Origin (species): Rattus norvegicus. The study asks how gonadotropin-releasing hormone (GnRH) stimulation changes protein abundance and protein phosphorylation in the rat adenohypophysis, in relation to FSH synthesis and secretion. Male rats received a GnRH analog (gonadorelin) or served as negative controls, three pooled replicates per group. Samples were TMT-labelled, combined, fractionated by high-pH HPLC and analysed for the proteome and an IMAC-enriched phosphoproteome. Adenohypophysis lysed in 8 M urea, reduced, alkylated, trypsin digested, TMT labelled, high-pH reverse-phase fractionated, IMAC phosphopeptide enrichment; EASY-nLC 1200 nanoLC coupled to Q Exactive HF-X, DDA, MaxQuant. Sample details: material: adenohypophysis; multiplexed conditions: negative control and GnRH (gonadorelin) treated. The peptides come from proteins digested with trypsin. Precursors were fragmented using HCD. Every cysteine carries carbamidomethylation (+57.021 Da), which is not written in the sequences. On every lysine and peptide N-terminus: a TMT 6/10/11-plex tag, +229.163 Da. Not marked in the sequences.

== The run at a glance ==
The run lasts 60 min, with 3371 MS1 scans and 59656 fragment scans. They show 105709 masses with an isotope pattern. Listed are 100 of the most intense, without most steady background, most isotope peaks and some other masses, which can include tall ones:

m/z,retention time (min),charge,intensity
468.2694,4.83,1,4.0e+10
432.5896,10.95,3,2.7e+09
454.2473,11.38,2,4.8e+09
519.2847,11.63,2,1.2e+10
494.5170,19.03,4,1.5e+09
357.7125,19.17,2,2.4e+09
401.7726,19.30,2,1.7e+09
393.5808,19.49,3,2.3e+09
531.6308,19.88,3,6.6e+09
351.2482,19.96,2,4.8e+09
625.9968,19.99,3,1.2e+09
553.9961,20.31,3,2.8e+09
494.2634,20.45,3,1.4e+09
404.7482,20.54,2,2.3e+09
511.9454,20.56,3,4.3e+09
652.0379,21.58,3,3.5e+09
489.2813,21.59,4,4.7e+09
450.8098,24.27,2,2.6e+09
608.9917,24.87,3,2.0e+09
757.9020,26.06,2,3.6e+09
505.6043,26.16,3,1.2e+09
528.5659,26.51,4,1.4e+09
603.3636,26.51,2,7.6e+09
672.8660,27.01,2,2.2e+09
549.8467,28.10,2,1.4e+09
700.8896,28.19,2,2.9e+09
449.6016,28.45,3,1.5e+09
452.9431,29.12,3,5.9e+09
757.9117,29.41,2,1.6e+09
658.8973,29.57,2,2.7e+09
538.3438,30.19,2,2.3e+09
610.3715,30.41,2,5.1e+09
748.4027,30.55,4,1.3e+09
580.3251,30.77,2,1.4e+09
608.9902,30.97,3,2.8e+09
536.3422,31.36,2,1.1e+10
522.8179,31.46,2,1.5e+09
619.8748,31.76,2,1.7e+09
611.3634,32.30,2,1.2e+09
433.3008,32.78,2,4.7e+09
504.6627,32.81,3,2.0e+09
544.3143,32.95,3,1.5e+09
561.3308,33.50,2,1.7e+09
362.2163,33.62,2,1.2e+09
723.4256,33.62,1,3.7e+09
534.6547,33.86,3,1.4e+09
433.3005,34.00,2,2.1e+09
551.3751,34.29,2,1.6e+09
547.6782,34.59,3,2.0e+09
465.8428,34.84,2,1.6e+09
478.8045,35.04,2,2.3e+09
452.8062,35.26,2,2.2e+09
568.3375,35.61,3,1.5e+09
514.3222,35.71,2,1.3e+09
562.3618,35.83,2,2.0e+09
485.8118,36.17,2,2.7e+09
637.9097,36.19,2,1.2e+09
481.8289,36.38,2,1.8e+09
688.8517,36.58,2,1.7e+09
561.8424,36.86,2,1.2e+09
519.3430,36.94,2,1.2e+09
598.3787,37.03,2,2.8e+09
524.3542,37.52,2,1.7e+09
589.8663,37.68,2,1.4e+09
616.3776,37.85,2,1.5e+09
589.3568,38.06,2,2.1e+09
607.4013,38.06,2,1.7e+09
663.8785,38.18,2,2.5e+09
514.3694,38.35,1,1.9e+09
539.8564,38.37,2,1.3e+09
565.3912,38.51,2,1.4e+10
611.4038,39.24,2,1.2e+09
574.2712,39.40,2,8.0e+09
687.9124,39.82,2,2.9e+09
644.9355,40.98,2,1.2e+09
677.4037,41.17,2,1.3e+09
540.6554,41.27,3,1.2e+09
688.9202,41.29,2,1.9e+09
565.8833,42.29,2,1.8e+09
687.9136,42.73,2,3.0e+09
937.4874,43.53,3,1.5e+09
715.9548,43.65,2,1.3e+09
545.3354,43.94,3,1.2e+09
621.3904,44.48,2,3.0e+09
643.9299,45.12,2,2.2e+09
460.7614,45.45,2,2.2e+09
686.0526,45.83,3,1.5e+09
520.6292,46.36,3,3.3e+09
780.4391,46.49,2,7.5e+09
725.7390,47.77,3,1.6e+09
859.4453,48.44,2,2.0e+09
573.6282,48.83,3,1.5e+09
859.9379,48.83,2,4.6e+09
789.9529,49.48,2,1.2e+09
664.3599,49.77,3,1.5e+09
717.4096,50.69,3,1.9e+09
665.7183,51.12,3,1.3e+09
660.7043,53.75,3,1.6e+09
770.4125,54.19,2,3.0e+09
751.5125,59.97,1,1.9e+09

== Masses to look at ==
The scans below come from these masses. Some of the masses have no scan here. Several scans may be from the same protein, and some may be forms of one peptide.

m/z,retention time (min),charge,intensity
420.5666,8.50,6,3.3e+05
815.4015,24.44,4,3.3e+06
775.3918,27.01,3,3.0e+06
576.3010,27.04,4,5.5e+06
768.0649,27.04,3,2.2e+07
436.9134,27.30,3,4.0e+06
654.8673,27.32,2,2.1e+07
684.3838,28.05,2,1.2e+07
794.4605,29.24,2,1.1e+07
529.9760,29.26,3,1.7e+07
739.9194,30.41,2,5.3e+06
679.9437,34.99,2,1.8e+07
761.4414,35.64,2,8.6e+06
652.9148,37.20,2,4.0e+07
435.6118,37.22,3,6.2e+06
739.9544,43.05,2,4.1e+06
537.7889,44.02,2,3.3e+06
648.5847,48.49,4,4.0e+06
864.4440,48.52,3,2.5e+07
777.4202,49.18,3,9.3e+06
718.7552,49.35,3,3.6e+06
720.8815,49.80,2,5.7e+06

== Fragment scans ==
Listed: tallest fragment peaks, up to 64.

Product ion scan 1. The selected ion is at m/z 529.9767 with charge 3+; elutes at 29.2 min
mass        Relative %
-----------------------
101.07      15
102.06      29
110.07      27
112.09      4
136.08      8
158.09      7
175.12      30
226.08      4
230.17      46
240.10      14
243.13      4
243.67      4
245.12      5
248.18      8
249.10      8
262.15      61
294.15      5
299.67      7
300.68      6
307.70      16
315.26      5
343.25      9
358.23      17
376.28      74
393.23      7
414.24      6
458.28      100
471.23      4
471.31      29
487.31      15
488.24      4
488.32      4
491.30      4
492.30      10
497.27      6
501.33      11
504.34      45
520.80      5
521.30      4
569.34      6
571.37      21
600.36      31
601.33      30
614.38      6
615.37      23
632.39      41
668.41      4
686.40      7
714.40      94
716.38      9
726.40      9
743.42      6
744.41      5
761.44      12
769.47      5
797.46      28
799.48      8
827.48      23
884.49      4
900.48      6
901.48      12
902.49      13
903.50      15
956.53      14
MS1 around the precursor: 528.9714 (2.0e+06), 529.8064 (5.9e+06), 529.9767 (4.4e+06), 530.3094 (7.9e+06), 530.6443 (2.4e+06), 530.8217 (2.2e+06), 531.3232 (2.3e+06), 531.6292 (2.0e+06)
Proposed peptides:
* QLENLEQQK, high
From: V-type proton ATPase subunit H (Atp6v1h, A0A8I5ZWI2)
Peak assignments: y1 = 376.28 | y2 = 504.34 | y3 = 632.39 | y4 = 761.44 | b1 = 358.23 | b2 = 471.31 | b3 = 600.36 | b4 = 714.40 | b5 = 827.48 | b6 = 956.53 | y2-NH3 = 487.31 | y3-H2O = 614.38 | y3-NH3 = 615.37 | y4-H2O = 743.42 | y4-NH3 = 744.41 | a4 = 686.40 | immonium Q = 101.07 | immonium E = 102.06 | cleaved tag = 230.17
Probably co-isolated: LDIPESR, 2+, precursor 529.81. Ions: y1 = 175.12 | y2 = 262.15 | b2 = 458.28 | b3 = 571.37 | y5 = 601.33 | b4 = 668.41 | b5 = 797.46 | b6 = 884.49

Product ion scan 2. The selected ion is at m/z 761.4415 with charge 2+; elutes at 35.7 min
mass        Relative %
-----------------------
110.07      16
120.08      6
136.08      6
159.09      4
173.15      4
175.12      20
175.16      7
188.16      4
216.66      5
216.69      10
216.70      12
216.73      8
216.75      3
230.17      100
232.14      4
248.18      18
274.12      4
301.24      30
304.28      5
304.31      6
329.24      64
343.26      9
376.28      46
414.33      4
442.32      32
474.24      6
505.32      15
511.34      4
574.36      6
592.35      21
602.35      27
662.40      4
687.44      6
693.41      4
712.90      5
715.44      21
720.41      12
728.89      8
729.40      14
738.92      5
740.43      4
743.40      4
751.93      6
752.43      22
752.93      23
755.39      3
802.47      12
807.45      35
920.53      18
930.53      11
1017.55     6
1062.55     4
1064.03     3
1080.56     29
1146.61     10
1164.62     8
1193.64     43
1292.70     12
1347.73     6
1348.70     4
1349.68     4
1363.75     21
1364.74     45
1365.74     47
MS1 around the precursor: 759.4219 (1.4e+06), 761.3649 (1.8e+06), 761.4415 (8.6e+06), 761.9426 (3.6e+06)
Proposed peptides:
* VLCLSQSEK, high
From: Protein RRP5 homolog (Pdcd11, D3ZNI3)
Peak assignments: y1 = 376.28 | y2 = 505.32 | y3 = 592.35 | y4 = 720.41 | y5 = 807.45 | y6 = 920.53 | y7 = 1080.56 | y8 = 1193.64 | b1 = 329.24 | b2 = 442.32 | b3 = 602.35 | b4 = 715.44 | b5 = 802.47 | b6 = 930.53 | b8 = 1146.61 | y7-H2O = 1062.55 | a1 = 301.24 | a2 = 414.33 | a3 = 574.36 | a4 = 687.44 | p-H2O++ = 752.43 | p-NH3++ = 752.93 | internal LC = 274.12 | internal LCLS = 474.24 | cleaved tag = 230.17

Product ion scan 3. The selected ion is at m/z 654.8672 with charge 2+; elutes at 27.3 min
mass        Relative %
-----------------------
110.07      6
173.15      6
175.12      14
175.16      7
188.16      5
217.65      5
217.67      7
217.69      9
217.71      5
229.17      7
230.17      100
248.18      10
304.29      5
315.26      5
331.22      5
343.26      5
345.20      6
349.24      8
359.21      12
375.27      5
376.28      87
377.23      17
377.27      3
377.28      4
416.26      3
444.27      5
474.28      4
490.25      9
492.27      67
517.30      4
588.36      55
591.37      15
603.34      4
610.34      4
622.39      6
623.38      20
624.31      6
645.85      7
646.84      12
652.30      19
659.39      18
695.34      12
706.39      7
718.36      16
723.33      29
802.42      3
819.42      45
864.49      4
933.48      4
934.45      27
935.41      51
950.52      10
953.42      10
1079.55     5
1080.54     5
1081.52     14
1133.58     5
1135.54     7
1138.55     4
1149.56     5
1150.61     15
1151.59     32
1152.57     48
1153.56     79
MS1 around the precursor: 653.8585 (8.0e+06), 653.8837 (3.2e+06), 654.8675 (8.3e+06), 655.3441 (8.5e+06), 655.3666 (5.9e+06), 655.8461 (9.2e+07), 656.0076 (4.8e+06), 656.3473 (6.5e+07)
Proposed peptides:
* EMLDTNK, high
From: AP-3 complex subunit beta (Ap3b2, A0ABK0LE23)
Peak assignments: y1 = 376.28 | y3 = 591.37 | y4 = 706.39 | y6 = 950.52 | b1 = 359.21 | b2 = 490.25 | b3 = 603.34 | b4 = 718.36 | y6-NH3 = 933.48 | a1 = 331.22 | p-H2O++ = 645.85 | cleaved tag = 230.17
Probably co-isolated: FDCAPDK, 2+, precursor 655.85. Ions: b2 = 492.27 | y3 = 588.36 | b3 = 652.30 | y4 = 659.39 | b4 = 723.33 | y5 = 819.42 | y6 = 934.45 | b6 = 935.41

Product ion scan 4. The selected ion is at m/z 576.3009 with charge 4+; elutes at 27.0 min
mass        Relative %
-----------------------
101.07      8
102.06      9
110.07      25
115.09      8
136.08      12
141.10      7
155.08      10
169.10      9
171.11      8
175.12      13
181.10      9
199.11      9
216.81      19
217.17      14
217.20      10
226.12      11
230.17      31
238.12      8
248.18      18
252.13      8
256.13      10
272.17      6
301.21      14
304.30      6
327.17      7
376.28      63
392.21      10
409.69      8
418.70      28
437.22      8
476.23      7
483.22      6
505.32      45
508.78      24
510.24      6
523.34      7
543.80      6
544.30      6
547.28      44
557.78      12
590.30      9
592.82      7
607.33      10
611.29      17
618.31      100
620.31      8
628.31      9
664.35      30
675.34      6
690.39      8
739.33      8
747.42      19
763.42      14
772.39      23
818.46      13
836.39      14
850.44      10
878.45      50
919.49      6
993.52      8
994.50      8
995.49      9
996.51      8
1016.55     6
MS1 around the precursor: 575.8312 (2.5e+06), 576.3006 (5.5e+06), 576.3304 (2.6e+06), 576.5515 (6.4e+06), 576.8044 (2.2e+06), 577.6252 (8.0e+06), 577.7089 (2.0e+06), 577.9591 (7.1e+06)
Proposed peptides:
* DMAAPGTSSAPAPTAGNAEK, high
From: Probable ATP-dependent RNA helicase DDX46 (Ddx46, Q62780)
Peak assignments: y1 = 376.28 | y2 = 505.32 | y4 = 690.39 | y5 = 747.42 | y6 = 818.46 | y7 = 919.49 | y8 = 1016.55 | y8++ = 508.78 | y9++ = 544.30 | y10++ = 592.82 | y17++ = 878.45 | b2 = 476.23 | b3 = 547.28 | b4 = 618.31 | b6 = 772.39 | internal AP-CO = 141.10 | internal PG = 155.08 | internal AP = 169.10 | internal PT-CO = 171.11 | internal PT-H2O = 181.10 | internal PT = 199.11 | internal APG = 226.12 | internal PGT-H2O = 238.12 | internal PGT = 256.13 | internal APGT = 327.17 | immonium E = 102.06 | cleaved tag = 230.17

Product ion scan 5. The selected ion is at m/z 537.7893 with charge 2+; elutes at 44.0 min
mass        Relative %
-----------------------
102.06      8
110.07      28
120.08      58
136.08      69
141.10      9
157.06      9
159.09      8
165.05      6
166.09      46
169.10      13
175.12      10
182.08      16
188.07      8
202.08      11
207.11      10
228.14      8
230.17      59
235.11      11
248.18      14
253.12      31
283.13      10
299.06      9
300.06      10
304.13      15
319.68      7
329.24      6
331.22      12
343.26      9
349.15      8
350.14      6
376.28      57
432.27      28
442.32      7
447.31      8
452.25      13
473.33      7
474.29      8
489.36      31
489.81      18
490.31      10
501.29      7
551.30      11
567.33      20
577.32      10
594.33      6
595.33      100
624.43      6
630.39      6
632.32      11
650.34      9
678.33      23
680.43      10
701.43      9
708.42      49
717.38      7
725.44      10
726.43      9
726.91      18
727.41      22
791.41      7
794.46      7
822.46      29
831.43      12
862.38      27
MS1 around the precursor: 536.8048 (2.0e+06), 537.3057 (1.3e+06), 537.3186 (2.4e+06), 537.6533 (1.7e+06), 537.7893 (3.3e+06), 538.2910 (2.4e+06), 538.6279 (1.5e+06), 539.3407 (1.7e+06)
Proposed peptides:
* TTYLNSF, high
From: Collagen alpha-2(VI) chain (Col6a2, A6JKC0)
Peak assignments: y1 = 166.09 | y2 = 253.12 | b1 = 331.22 | b2 = 432.27 | b3 = 595.33 | b4 = 708.42 | b5 = 822.46 | y2-H2O = 235.11 | y3-H2O = 349.15 | y3-NH3 = 350.14 | b3-H2O = 577.32 | a3 = 567.33 | internal NS = 202.08 | internal LN = 228.14 | immonium F = 120.08 | immonium Y = 136.08 | cleaved tag = 230.17

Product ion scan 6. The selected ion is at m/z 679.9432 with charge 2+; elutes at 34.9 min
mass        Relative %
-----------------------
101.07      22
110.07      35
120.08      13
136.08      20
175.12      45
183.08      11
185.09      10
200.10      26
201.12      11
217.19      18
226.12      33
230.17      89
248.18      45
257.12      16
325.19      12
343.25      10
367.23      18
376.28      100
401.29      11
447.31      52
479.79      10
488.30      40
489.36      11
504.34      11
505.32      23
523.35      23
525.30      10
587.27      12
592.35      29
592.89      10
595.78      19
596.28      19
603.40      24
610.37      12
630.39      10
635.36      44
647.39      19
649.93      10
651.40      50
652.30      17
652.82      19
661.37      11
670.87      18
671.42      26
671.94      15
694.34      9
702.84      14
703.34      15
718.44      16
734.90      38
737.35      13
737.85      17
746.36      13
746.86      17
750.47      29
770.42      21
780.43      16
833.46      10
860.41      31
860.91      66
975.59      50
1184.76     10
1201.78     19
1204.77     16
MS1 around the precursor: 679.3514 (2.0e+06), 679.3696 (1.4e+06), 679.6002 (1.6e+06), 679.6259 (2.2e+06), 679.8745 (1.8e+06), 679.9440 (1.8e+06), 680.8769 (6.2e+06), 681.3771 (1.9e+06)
Proposed peptides: no peptide assigned

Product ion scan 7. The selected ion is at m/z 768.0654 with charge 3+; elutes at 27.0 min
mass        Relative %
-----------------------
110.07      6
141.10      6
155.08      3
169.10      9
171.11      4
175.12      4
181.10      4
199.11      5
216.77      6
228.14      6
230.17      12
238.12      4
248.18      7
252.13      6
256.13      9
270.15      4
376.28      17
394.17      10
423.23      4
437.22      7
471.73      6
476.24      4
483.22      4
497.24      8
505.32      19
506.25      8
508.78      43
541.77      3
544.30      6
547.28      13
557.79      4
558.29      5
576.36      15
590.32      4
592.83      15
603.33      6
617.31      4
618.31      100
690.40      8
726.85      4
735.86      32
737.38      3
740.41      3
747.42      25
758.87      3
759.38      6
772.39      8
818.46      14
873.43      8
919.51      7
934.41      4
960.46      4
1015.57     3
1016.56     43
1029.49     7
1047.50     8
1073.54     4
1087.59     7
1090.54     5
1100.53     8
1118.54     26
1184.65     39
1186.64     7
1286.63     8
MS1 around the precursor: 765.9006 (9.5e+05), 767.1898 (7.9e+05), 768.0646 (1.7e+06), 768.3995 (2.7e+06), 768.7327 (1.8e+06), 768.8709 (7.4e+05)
Same neutral mass as scan 4, in a different charge state and at about the same time. Recurring here: scan 4's y4, y5, y6, y7, y8, y8++, y9++ and y10++.
Proposed peptides:
* DMAAPGTSSAPAPTAGNAEK, high
From: Probable ATP-dependent RNA helicase DDX46 (Ddx46, Q62780)
Peak assignments: y1 = 376.28 | y2 = 505.32 | y3 = 576.36 | y4 = 690.40 | y5 = 747.42 | y6 = 818.46 | y7 = 919.51 | y8 = 1016.56 | y8++ = 508.78 | y9 = 1087.59 | y9++ = 544.30 | y10 = 1184.65 | y10++ = 592.83 | b2 = 476.24 | b3 = 547.28 | b4 = 618.31 | b6 = 772.39 | b7 = 873.43 | b8 = 960.46 | b9 = 1047.50 | b10 = 1118.54 | b12 = 1286.63 | b9-H2O = 1029.49 | b10-H2O = 1100.53 | a4 = 590.32 | a10 = 1090.54 | internal AP-CO = 141.10 | internal PG = 155.08 | internal AP = 169.10 | internal PT-CO = 171.11 | internal PT-H2O = 181.10 | internal PT = 199.11 | internal PGT-H2O = 238.12 | internal APT-H2O = 252.13 | internal PGT = 256.13 | internal APT = 270.15 | cleaved tag = 230.17

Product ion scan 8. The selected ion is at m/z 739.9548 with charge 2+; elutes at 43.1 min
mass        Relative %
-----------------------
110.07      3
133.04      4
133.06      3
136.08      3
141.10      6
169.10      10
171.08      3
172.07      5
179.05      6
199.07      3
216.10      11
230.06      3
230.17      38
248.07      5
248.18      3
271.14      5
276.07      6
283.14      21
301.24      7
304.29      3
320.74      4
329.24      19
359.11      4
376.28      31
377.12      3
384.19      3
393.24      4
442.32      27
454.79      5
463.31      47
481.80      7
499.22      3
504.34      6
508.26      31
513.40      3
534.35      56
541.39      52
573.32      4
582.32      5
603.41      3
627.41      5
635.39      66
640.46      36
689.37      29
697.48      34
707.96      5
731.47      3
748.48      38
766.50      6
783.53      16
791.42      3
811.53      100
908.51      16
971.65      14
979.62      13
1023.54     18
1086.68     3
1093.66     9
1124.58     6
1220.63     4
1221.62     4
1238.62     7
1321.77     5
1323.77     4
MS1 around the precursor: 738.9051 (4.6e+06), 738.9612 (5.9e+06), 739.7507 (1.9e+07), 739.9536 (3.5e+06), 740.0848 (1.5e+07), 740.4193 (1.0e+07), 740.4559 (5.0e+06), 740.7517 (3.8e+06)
Proposed peptides:
* YN[Deamidated]ALLAVQK, very low
From: V-type proton ATPase subunit H (Atp6v1h, A0A8I5ZWI2), if the peptide is right
Peak assignments: y1 = 376.28 | y2 = 504.34 | y3 = 603.41 | y7 = 971.65 | y8 = 1086.68 | b1 = 393.24 | b2 = 508.26 | immonium Y = 136.08 | cleaved tag = 230.17

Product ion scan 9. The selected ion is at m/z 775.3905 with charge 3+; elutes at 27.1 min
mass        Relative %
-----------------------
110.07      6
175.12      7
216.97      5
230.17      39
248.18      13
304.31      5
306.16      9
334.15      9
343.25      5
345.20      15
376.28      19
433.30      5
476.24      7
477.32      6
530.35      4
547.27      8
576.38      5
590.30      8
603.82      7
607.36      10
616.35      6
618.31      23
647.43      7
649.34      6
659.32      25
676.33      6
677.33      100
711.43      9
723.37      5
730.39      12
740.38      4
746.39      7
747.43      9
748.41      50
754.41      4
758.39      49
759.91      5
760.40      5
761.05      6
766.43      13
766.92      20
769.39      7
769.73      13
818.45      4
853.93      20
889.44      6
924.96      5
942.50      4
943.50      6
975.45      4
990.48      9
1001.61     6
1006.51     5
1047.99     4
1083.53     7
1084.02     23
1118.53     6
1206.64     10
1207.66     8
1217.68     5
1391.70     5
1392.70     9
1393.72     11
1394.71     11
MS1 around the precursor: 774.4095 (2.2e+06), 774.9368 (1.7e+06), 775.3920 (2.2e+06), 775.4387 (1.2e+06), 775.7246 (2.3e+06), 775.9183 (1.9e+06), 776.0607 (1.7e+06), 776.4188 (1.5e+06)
Proposed peptides: none found

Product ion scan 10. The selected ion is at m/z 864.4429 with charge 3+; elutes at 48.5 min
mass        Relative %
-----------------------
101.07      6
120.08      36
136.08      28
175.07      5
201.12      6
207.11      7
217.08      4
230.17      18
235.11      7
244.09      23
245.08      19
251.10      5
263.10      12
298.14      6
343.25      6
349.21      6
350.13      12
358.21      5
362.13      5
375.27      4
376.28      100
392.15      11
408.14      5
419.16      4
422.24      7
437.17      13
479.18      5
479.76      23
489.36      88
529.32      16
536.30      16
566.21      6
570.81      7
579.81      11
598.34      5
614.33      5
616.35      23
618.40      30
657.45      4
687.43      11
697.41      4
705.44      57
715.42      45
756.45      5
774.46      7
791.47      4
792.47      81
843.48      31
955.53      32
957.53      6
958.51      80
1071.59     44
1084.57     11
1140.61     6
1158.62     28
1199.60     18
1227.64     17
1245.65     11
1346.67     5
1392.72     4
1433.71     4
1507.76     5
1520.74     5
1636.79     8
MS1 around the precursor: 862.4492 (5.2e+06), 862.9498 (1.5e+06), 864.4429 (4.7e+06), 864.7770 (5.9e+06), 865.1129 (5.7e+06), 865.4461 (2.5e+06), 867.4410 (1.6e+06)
Proposed peptides:
* LGESVQDLSSFDEYSSELK, high
From: V-type proton ATPase subunit H (Atp6v1h, A0A8I5ZWI2)
Peak assignments: y1 = 376.28 | y2 = 489.36 | y3 = 618.40 | y4 = 705.44 | y5 = 792.47 | y6 = 955.53 | y7 = 1084.57 | y8 = 1199.60 | y9 = 1346.67 | y10 = 1433.71 | y11 = 1520.74 | b1 = 343.25 | b3 = 529.32 | b4 = 616.35 | b5 = 715.42 | b6 = 843.48 | b7 = 958.51 | b8 = 1071.59 | b9 = 1158.62 | b10 = 1245.65 | b11 = 1392.72 | b12 = 1507.76 | b13 = 1636.79 | y4-H2O = 687.43 | y5-H2O = 774.46 | b4-H2O = 598.34 | b5-H2O = 697.41 | b9-H2O = 1140.61 | b10-H2O = 1227.64 | internal SS = 175.07 | internal LS = 201.12 | internal SF-CO = 207.11 | internal ES = 217.08 | internal SF = 235.11 | internal QD = 244.09 | internal DE = 245.08 | internal YS = 251.10 | internal FD = 263.10 | internal SFD = 350.13 | internal FDE = 392.15 | internal DEY = 408.14 | internal SSFD = 437.17 | internal SFDE = 479.18 | immonium Q = 101.07 | immonium F = 120.08 | immonium Y = 136.08 | cleaved tag = 230.17

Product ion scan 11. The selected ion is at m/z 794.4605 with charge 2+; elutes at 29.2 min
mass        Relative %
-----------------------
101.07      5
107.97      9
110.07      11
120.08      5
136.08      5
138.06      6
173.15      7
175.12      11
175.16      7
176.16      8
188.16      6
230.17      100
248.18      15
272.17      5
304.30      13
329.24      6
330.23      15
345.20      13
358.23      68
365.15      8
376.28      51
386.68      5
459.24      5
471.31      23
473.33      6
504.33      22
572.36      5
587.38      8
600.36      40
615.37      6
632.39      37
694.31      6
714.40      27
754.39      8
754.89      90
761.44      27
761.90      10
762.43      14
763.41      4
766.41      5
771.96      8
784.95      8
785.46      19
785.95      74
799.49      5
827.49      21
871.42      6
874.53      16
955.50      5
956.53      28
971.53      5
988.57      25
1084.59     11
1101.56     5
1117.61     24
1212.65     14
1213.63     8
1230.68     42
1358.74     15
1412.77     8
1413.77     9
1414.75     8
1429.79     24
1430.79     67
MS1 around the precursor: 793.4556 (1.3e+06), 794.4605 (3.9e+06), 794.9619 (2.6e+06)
Same neutral mass as scan 1, at another charge and at about the same time. The peaks in common include that scan's b3, b4, b5, b6, y1, y2, y3 and y4.
Proposed peptides:
* QLENLEQQK, high
From: V-type proton ATPase subunit H (Atp6v1h, A0A8I5ZWI2)
Peak assignments: y1 = 376.28 | y2 = 504.33 | y3 = 632.39 | y4 = 761.44 | y5 = 874.53 | y6 = 988.57 | y7 = 1117.61 | y8 = 1230.68 | b1 = 358.23 | b2 = 471.31 | b3 = 600.36 | b4 = 714.40 | b5 = 827.49 | b6 = 956.53 | b7 = 1084.59 | b8 = 1212.65 | y3-NH3 = 615.37 | y6-NH3 = 971.53 | a1 = 330.23 | a3 = 572.36 | a5 = 799.49 | p-H2O++ = 785.46 | p-NH3++ = 785.95 | immonium Q = 101.07 | cleaved tag = 230.17

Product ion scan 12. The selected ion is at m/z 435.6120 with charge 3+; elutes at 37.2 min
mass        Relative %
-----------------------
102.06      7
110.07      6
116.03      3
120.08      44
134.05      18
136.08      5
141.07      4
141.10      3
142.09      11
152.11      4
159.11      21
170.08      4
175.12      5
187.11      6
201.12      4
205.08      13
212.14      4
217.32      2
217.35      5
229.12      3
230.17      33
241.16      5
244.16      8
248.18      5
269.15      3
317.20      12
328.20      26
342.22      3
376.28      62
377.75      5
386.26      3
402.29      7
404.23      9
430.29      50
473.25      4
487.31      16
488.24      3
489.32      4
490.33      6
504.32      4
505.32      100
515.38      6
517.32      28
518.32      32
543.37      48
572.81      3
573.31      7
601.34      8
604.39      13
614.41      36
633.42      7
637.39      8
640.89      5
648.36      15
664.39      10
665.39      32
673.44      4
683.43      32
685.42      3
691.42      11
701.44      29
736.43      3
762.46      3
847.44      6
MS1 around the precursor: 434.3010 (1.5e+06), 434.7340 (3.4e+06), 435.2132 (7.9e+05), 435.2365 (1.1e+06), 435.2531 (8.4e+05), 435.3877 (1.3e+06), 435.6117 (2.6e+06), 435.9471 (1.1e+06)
Proposed peptides:
* SLIASVEK, high
From: Cullin-4B (Cul4b, A6JMK5)
Peak assignments: y1 = 376.28 | y2 = 505.32 | y3 = 604.39 | y4 = 691.42 | y5 = 762.46 | b1 = 317.20 | b2 = 430.29 | b3 = 543.37 | b4 = 614.41 | b5 = 701.44 | y2-H2O = 487.31 | y2-H2O++ = 244.16 | b5-H2O = 683.43 | a2 = 402.29 | a3 = 515.38 | internal SV-CO = 159.11 | internal SV = 187.11 | internal VE-CO = 201.12 | internal VE = 229.12 | immonium E = 102.06 | cleaved tag = 230.17

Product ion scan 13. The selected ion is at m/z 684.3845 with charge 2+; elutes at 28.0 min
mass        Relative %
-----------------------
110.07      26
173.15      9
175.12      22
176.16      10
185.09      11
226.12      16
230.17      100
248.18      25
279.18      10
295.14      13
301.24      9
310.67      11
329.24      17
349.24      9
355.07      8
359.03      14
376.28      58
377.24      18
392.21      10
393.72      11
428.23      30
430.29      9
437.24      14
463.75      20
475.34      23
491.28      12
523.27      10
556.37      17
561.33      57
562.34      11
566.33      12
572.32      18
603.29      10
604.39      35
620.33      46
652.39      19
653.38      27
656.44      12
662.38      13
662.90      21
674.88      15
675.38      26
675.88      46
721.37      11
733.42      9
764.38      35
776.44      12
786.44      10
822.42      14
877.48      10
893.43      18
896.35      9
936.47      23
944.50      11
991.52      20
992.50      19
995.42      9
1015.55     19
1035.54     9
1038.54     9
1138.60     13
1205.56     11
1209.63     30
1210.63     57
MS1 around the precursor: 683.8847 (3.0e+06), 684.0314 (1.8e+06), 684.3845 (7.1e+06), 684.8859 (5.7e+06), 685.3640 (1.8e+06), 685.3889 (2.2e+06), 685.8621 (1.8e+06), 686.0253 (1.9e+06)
Proposed peptides:
* FNTGDEVK, high
From: Protein RRP5 homolog (Pdcd11, D3ZNI3)
Peak assignments: y1 = 376.28 | y2 = 475.34 | y3 = 604.39 | y5 = 776.44 | y6 = 877.48 | y7 = 991.52 | b1 = 377.24 | b2 = 491.28 | b5 = 764.38 | b6 = 893.43 | b7 = 992.50 | a1 = 349.24 | p-H2O++ = 675.38 | p-NH3++ = 675.88 | cleaved tag = 230.17
Probably co-isolated: LSMPQSAAVNTTPPHNR, 3+, precursor 684.03. Ions: y1 = 175.12 | b2 = 430.29 | b3 = 561.33 | y5 = 620.33 | y6 = 721.37 | b5 = 786.44 | y7 = 822.42 | y8 = 936.47 | b8 = 1015.55 | y9 = 1035.54

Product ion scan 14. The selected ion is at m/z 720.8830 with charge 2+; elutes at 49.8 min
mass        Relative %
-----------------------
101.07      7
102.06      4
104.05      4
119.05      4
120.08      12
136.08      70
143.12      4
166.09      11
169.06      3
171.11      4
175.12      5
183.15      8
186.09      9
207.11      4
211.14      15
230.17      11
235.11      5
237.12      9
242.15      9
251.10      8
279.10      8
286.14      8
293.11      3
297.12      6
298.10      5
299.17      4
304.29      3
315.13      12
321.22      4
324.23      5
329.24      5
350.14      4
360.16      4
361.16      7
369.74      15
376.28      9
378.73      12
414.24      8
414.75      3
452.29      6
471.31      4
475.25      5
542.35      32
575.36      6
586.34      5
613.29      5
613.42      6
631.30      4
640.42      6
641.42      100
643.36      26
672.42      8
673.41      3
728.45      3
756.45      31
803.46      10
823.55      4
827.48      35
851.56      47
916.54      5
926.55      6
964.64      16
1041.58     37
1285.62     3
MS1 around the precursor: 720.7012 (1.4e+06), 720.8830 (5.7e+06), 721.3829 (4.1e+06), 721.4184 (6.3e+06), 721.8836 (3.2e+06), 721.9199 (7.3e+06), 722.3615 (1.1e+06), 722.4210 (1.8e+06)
Proposed peptides:
* VAGEGLAVDYAF, high
From: AP-3 complex subunit beta (Ap3b2, A0ABK0LE23)
Peak assignments: y1 = 166.09 | y2 = 237.12 | b1 = 329.24 | b4 = 586.34 | b5 = 643.36 | b6 = 756.45 | b7 = 827.48 | b8 = 926.55 | b9 = 1041.58 | a6 = 728.45 | internal GLA = 242.15 | internal AVD = 286.14 | internal AGEG = 315.13 | internal DYA = 350.14 | immonium E = 102.06 | immonium F = 120.08 | immonium Y = 136.08 | cleaved tag = 230.17

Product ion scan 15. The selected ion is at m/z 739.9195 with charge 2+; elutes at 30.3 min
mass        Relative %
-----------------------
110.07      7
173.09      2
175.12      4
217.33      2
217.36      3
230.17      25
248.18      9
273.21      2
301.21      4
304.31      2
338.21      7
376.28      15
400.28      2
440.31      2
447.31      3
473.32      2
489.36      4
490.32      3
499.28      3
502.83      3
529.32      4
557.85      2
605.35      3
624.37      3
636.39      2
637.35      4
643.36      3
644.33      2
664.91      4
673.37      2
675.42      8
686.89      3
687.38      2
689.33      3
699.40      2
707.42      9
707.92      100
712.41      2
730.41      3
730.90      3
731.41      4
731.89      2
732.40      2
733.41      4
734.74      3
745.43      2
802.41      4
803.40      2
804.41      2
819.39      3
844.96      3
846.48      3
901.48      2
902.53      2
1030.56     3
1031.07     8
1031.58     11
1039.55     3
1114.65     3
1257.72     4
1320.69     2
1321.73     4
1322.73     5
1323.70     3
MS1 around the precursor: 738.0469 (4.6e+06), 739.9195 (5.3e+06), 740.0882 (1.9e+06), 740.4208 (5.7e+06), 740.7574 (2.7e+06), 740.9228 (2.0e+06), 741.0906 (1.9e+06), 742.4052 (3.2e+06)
Proposed peptides:
* AM[Oxidation]ENIGELK, fairly high
From: Probable ATP-dependent RNA helicase DDX46 (Ddx46, Q62780)
Peak assignments: y1 = 376.28 | y2 = 489.36 | y4 = 675.42 | b1 = 301.21 | b5 = 804.41 | b8-CH4SO = 1039.55 | a1 = 273.21 | p-CH4SO++ = 707.92 | p-NH3++ = 731.41 | cleaved tag = 230.17

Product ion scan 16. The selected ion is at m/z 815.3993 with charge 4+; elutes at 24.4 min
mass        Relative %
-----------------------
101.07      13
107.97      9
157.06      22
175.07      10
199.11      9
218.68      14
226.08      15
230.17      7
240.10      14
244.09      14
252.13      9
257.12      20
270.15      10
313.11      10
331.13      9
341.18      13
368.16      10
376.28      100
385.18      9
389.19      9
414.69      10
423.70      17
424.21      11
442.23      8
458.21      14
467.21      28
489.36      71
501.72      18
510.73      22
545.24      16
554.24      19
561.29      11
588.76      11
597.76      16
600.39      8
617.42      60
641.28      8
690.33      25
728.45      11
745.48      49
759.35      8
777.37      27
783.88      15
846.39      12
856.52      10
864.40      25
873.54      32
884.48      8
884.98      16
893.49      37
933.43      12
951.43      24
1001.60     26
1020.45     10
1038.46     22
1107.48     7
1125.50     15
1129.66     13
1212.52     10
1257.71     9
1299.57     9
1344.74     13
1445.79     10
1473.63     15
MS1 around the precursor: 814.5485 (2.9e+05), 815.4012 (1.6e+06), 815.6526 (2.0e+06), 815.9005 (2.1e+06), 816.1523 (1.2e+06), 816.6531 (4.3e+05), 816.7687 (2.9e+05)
Proposed peptides:
* MAEESSSSSSSSSPTAATSQQQQQQLK, high
From: Cullin-4B (Cul4b, A6JMK5)
Peak assignments: y1 = 376.28 | y2 = 489.36 | y3 = 617.42 | y4 = 745.48 | y5 = 873.54 | y6 = 1001.60 | y7 = 1129.66 | y8 = 1257.71 | y9 = 1344.74 | y10 = 1445.79 | y14++ = 893.49 | b3 = 561.29 | b4 = 690.33 | b5 = 777.37 | b6 = 864.40 | b7 = 951.43 | b8 = 1038.46 | b9 = 1125.50 | b10 = 1212.52 | b11 = 1299.57 | b13 = 1473.63 | y3-NH3 = 600.39 | y4-NH3 = 728.45 | y5-NH3 = 856.52 | y14-H2O++ = 884.48 | y14-NH3++ = 884.98 | b6-H2O = 846.39 | b7-H2O = 933.43 | b8-H2O = 1020.45 | b9-H2O = 1107.48 | internal SS-H2O = 157.06 | internal SS = 175.07 | internal PT = 199.11 | internal PTA-H2O = 252.13 | internal QQ = 257.12 | internal PTA = 270.15 | internal PTAA = 341.18 | internal QQQ = 385.18 | internal PTAAT = 442.23 | immonium Q = 101.07 | cleaved tag = 230.17

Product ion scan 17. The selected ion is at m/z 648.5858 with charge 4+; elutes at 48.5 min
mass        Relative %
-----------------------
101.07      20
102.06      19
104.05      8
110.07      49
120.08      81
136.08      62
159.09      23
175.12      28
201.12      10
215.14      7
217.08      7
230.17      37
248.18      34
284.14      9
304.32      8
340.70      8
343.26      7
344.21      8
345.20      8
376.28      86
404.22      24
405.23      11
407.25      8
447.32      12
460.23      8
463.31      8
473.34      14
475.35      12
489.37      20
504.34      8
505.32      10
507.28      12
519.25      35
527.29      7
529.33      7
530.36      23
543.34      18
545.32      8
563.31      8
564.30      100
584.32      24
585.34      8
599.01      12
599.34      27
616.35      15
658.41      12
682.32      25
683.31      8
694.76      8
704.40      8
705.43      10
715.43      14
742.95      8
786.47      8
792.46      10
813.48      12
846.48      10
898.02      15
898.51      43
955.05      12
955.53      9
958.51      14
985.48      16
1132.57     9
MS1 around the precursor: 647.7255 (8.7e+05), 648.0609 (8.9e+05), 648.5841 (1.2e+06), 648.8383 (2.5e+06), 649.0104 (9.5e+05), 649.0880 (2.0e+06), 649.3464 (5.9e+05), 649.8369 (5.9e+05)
The same neutral mass as scan 10, in a different charge state and at about the same time. Shared peaks include that scan's b4, b5, b7, y1, y2, y4, y5 and y6.
Proposed peptides:
* LGESVQDLSSFDEYSSELK, high
From: V-type proton ATPase subunit H (Atp6v1h, A0A8I5ZWI2)
Peak assignments: y1 = 376.28 | y2 = 489.37 | y4 = 705.43 | y5 = 792.46 | y6 = 955.53 | b1 = 343.26 | b3 = 529.33 | b4 = 616.35 | b5 = 715.43 | b7 = 958.51 | y4-H2O++ = 344.21 | immonium Q = 101.07 | immonium E = 102.06 | immonium F = 120.08 | immonium Y = 136.08 | cleaved tag = 230.17

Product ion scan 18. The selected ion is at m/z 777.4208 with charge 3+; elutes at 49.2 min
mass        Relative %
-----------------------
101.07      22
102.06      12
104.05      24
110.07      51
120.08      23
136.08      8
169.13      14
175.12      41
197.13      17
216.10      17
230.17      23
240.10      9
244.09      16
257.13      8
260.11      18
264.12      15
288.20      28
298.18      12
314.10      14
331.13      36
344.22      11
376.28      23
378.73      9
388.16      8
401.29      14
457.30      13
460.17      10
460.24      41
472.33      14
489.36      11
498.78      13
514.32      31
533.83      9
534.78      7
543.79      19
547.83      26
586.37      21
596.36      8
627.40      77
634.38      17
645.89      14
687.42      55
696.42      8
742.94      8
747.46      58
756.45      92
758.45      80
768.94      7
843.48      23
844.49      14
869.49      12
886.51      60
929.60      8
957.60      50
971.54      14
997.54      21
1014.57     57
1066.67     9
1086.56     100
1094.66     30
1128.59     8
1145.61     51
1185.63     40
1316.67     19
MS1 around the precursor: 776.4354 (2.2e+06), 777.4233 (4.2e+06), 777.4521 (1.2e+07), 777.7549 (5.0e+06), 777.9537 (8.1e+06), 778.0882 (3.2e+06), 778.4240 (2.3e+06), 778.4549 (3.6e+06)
Proposed peptides:
* NLGIESQDVMQQATNAILR, high
From: a variant or close relative of Probable ATP-dependent RNA helicase DDX46 (Ddx46, Q62780)
Peak assignments: y1 = 175.12 | y2 = 288.20 | y3 = 401.29 | y4 = 472.33 | y5 = 586.37 | y6 = 687.42 | y7 = 758.45 | y8 = 886.51 | y9 = 1014.57 | y10 = 1145.61 | b1 = 344.22 | b2 = 457.30 | b3 = 514.32 | b4 = 627.40 | b5 = 756.45 | b6 = 843.48 | b7 = 971.54 | b8 = 1086.56 | b9 = 1185.63 | b10 = 1316.67 | y8-NH3 = 869.49 | y9-NH3 = 997.54 | y9-H2O++ = 498.78 | y10-NH3 = 1128.59 | internal SQ = 216.10 | internal QD = 244.09 | internal QQ = 257.13 | internal MQ = 260.11 | internal SQD = 331.13 | internal MQQ = 388.16 | internal ESQD = 460.17 | immonium Q = 101.07 | immonium E = 102.06 | immonium M = 104.05 | cleaved tag = 230.17
Probably co-isolated: FGSLLPIHPVTSG, 2+, precursor 777.45. Ions: y3 = 264.12 | y5 = 460.24 | b4 = 634.38 | b5 = 747.46 | b7 = 957.60 | b8 = 1094.66

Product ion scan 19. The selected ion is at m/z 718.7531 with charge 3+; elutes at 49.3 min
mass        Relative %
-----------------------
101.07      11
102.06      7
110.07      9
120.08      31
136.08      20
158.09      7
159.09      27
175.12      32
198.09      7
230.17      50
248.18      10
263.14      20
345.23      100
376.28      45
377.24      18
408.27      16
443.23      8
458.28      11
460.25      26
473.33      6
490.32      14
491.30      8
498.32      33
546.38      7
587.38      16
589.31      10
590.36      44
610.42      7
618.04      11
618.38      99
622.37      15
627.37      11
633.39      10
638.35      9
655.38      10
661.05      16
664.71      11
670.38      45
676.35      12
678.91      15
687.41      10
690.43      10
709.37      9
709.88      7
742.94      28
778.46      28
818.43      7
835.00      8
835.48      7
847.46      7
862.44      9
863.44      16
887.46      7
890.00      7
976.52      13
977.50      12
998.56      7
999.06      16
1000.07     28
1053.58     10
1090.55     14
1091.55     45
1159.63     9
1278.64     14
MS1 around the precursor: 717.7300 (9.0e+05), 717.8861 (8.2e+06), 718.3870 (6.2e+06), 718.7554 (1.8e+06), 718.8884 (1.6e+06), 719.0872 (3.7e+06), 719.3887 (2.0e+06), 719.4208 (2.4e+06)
Proposed peptides:
* TMVQELLDFKDK, fairly high
From: Cullin-4B (Cul4b, A6JMK5)
Peak assignments: y1 = 376.28 | y4++ = 498.32 | b5 = 818.43 | b8 = 1159.63 | b11++ = 890.00 | immonium Q = 101.07 | immonium E = 102.06 | immonium F = 120.08 | cleaved tag = 230.17

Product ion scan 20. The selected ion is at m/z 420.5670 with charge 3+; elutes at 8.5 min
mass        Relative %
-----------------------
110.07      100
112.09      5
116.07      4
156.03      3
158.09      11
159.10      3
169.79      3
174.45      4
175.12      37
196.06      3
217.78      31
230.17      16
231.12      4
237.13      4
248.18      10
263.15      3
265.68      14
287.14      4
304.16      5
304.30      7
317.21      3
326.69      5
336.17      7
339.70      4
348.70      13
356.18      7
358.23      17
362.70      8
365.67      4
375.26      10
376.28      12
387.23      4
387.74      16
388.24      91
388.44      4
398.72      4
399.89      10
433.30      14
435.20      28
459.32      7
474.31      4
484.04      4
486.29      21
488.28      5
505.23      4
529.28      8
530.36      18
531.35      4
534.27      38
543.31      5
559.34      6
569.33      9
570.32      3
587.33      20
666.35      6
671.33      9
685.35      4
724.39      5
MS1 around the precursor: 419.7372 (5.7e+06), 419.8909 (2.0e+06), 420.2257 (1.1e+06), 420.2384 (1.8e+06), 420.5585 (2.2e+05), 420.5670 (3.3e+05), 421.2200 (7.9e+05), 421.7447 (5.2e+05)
Proposed peptides:
* SM[Oxidation]EHPGK, low
From: Estrogen receptor (Esr1, P06211), if the peptide is right
Peak assignments: y1 = 376.28 | y2 = 433.30 | y3 = 530.36 | y3++ = 265.68 | y5++ = 398.72 | b1 = 317.21 | b4++ = 365.67 | b4-CH4SO = 666.35 | immonium H = 110.07 | cleaved tag = 230.17

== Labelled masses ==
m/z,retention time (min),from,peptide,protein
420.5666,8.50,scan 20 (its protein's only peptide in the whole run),SM[Oxidation]EHPGK (only a guess),"Esr1, if the peptide is right (rests on one peptide)"
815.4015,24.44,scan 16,MAEESSSSSSSSSPTAATSQQQQQQLK,Cul4b
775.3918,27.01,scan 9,not assigned,-
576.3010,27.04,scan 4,DMAAPGTSSAPAPTAGNAEK,Ddx46
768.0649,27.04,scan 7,DMAAPGTSSAPAPTAGNAEK,Ddx46
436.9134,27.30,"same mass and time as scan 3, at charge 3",EMLDTNK,Ap3b2
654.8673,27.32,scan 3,EMLDTNK,Ap3b2
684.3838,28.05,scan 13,FNTGDEVK,Pdcd11
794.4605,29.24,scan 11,QLENLEQQK,Atp6v1h
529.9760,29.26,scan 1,QLENLEQQK,Atp6v1h
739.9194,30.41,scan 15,AM[Oxidation]ENIGELK,Ddx46
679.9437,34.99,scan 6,not assigned,-
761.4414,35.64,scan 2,VLCLSQSEK,Pdcd11
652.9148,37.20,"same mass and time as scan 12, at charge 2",SLIASVEK,Cul4b
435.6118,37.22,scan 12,SLIASVEK,Cul4b
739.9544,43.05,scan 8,YN[Deamidated]ALLAVQK (only a guess),"Atp6v1h, if the peptide is right"
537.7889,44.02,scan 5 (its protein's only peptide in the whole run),TTYLNSF,Col6a2 (rests on one peptide)
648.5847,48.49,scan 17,LGESVQDLSSFDEYSSELK,Atp6v1h
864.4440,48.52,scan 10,LGESVQDLSSFDEYSSELK,Atp6v1h
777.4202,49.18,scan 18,NLGIESQDVMQQATNAILR,a variant or close relative of Ddx46
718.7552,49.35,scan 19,TMVQELLDFKDK,Cul4b
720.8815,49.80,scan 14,VAGEGLAVDYAF,Ap3b2

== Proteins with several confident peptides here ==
- Scans 1, 10, 11 and 17: 2 peptides of V-type proton ATPase subunit H (Atp6v1h, A0A8I5ZWI2). These scans cover residues 317-325 and 342-360 of its 491 residues. Scan 8 may belong here too.
- Scans 2 and 13: 2 peptides of Protein RRP5 homolog (Pdcd11, D3ZNI3). These scans cover residues 497-504 and 693-701 of its 1877 residues.
- Scans 3 and 14: 2 peptides of AP-3 complex subunit beta (Ap3b2, A0ABK0LE23). These scans cover residues 87-93 and 909-920 of its 1125 residues.
- Scans 4, 7, 15 and 18: 3 peptides of Probable ATP-dependent RNA helicase DDX46 (Ddx46, Q62780) or of its close relatives.
- Scans 12, 16 and 19: 3 peptides of Cullin-4B (Cul4b, A6JMK5). These scans cover residues 190-216, 497-504 and 572-583 of its 971 residues.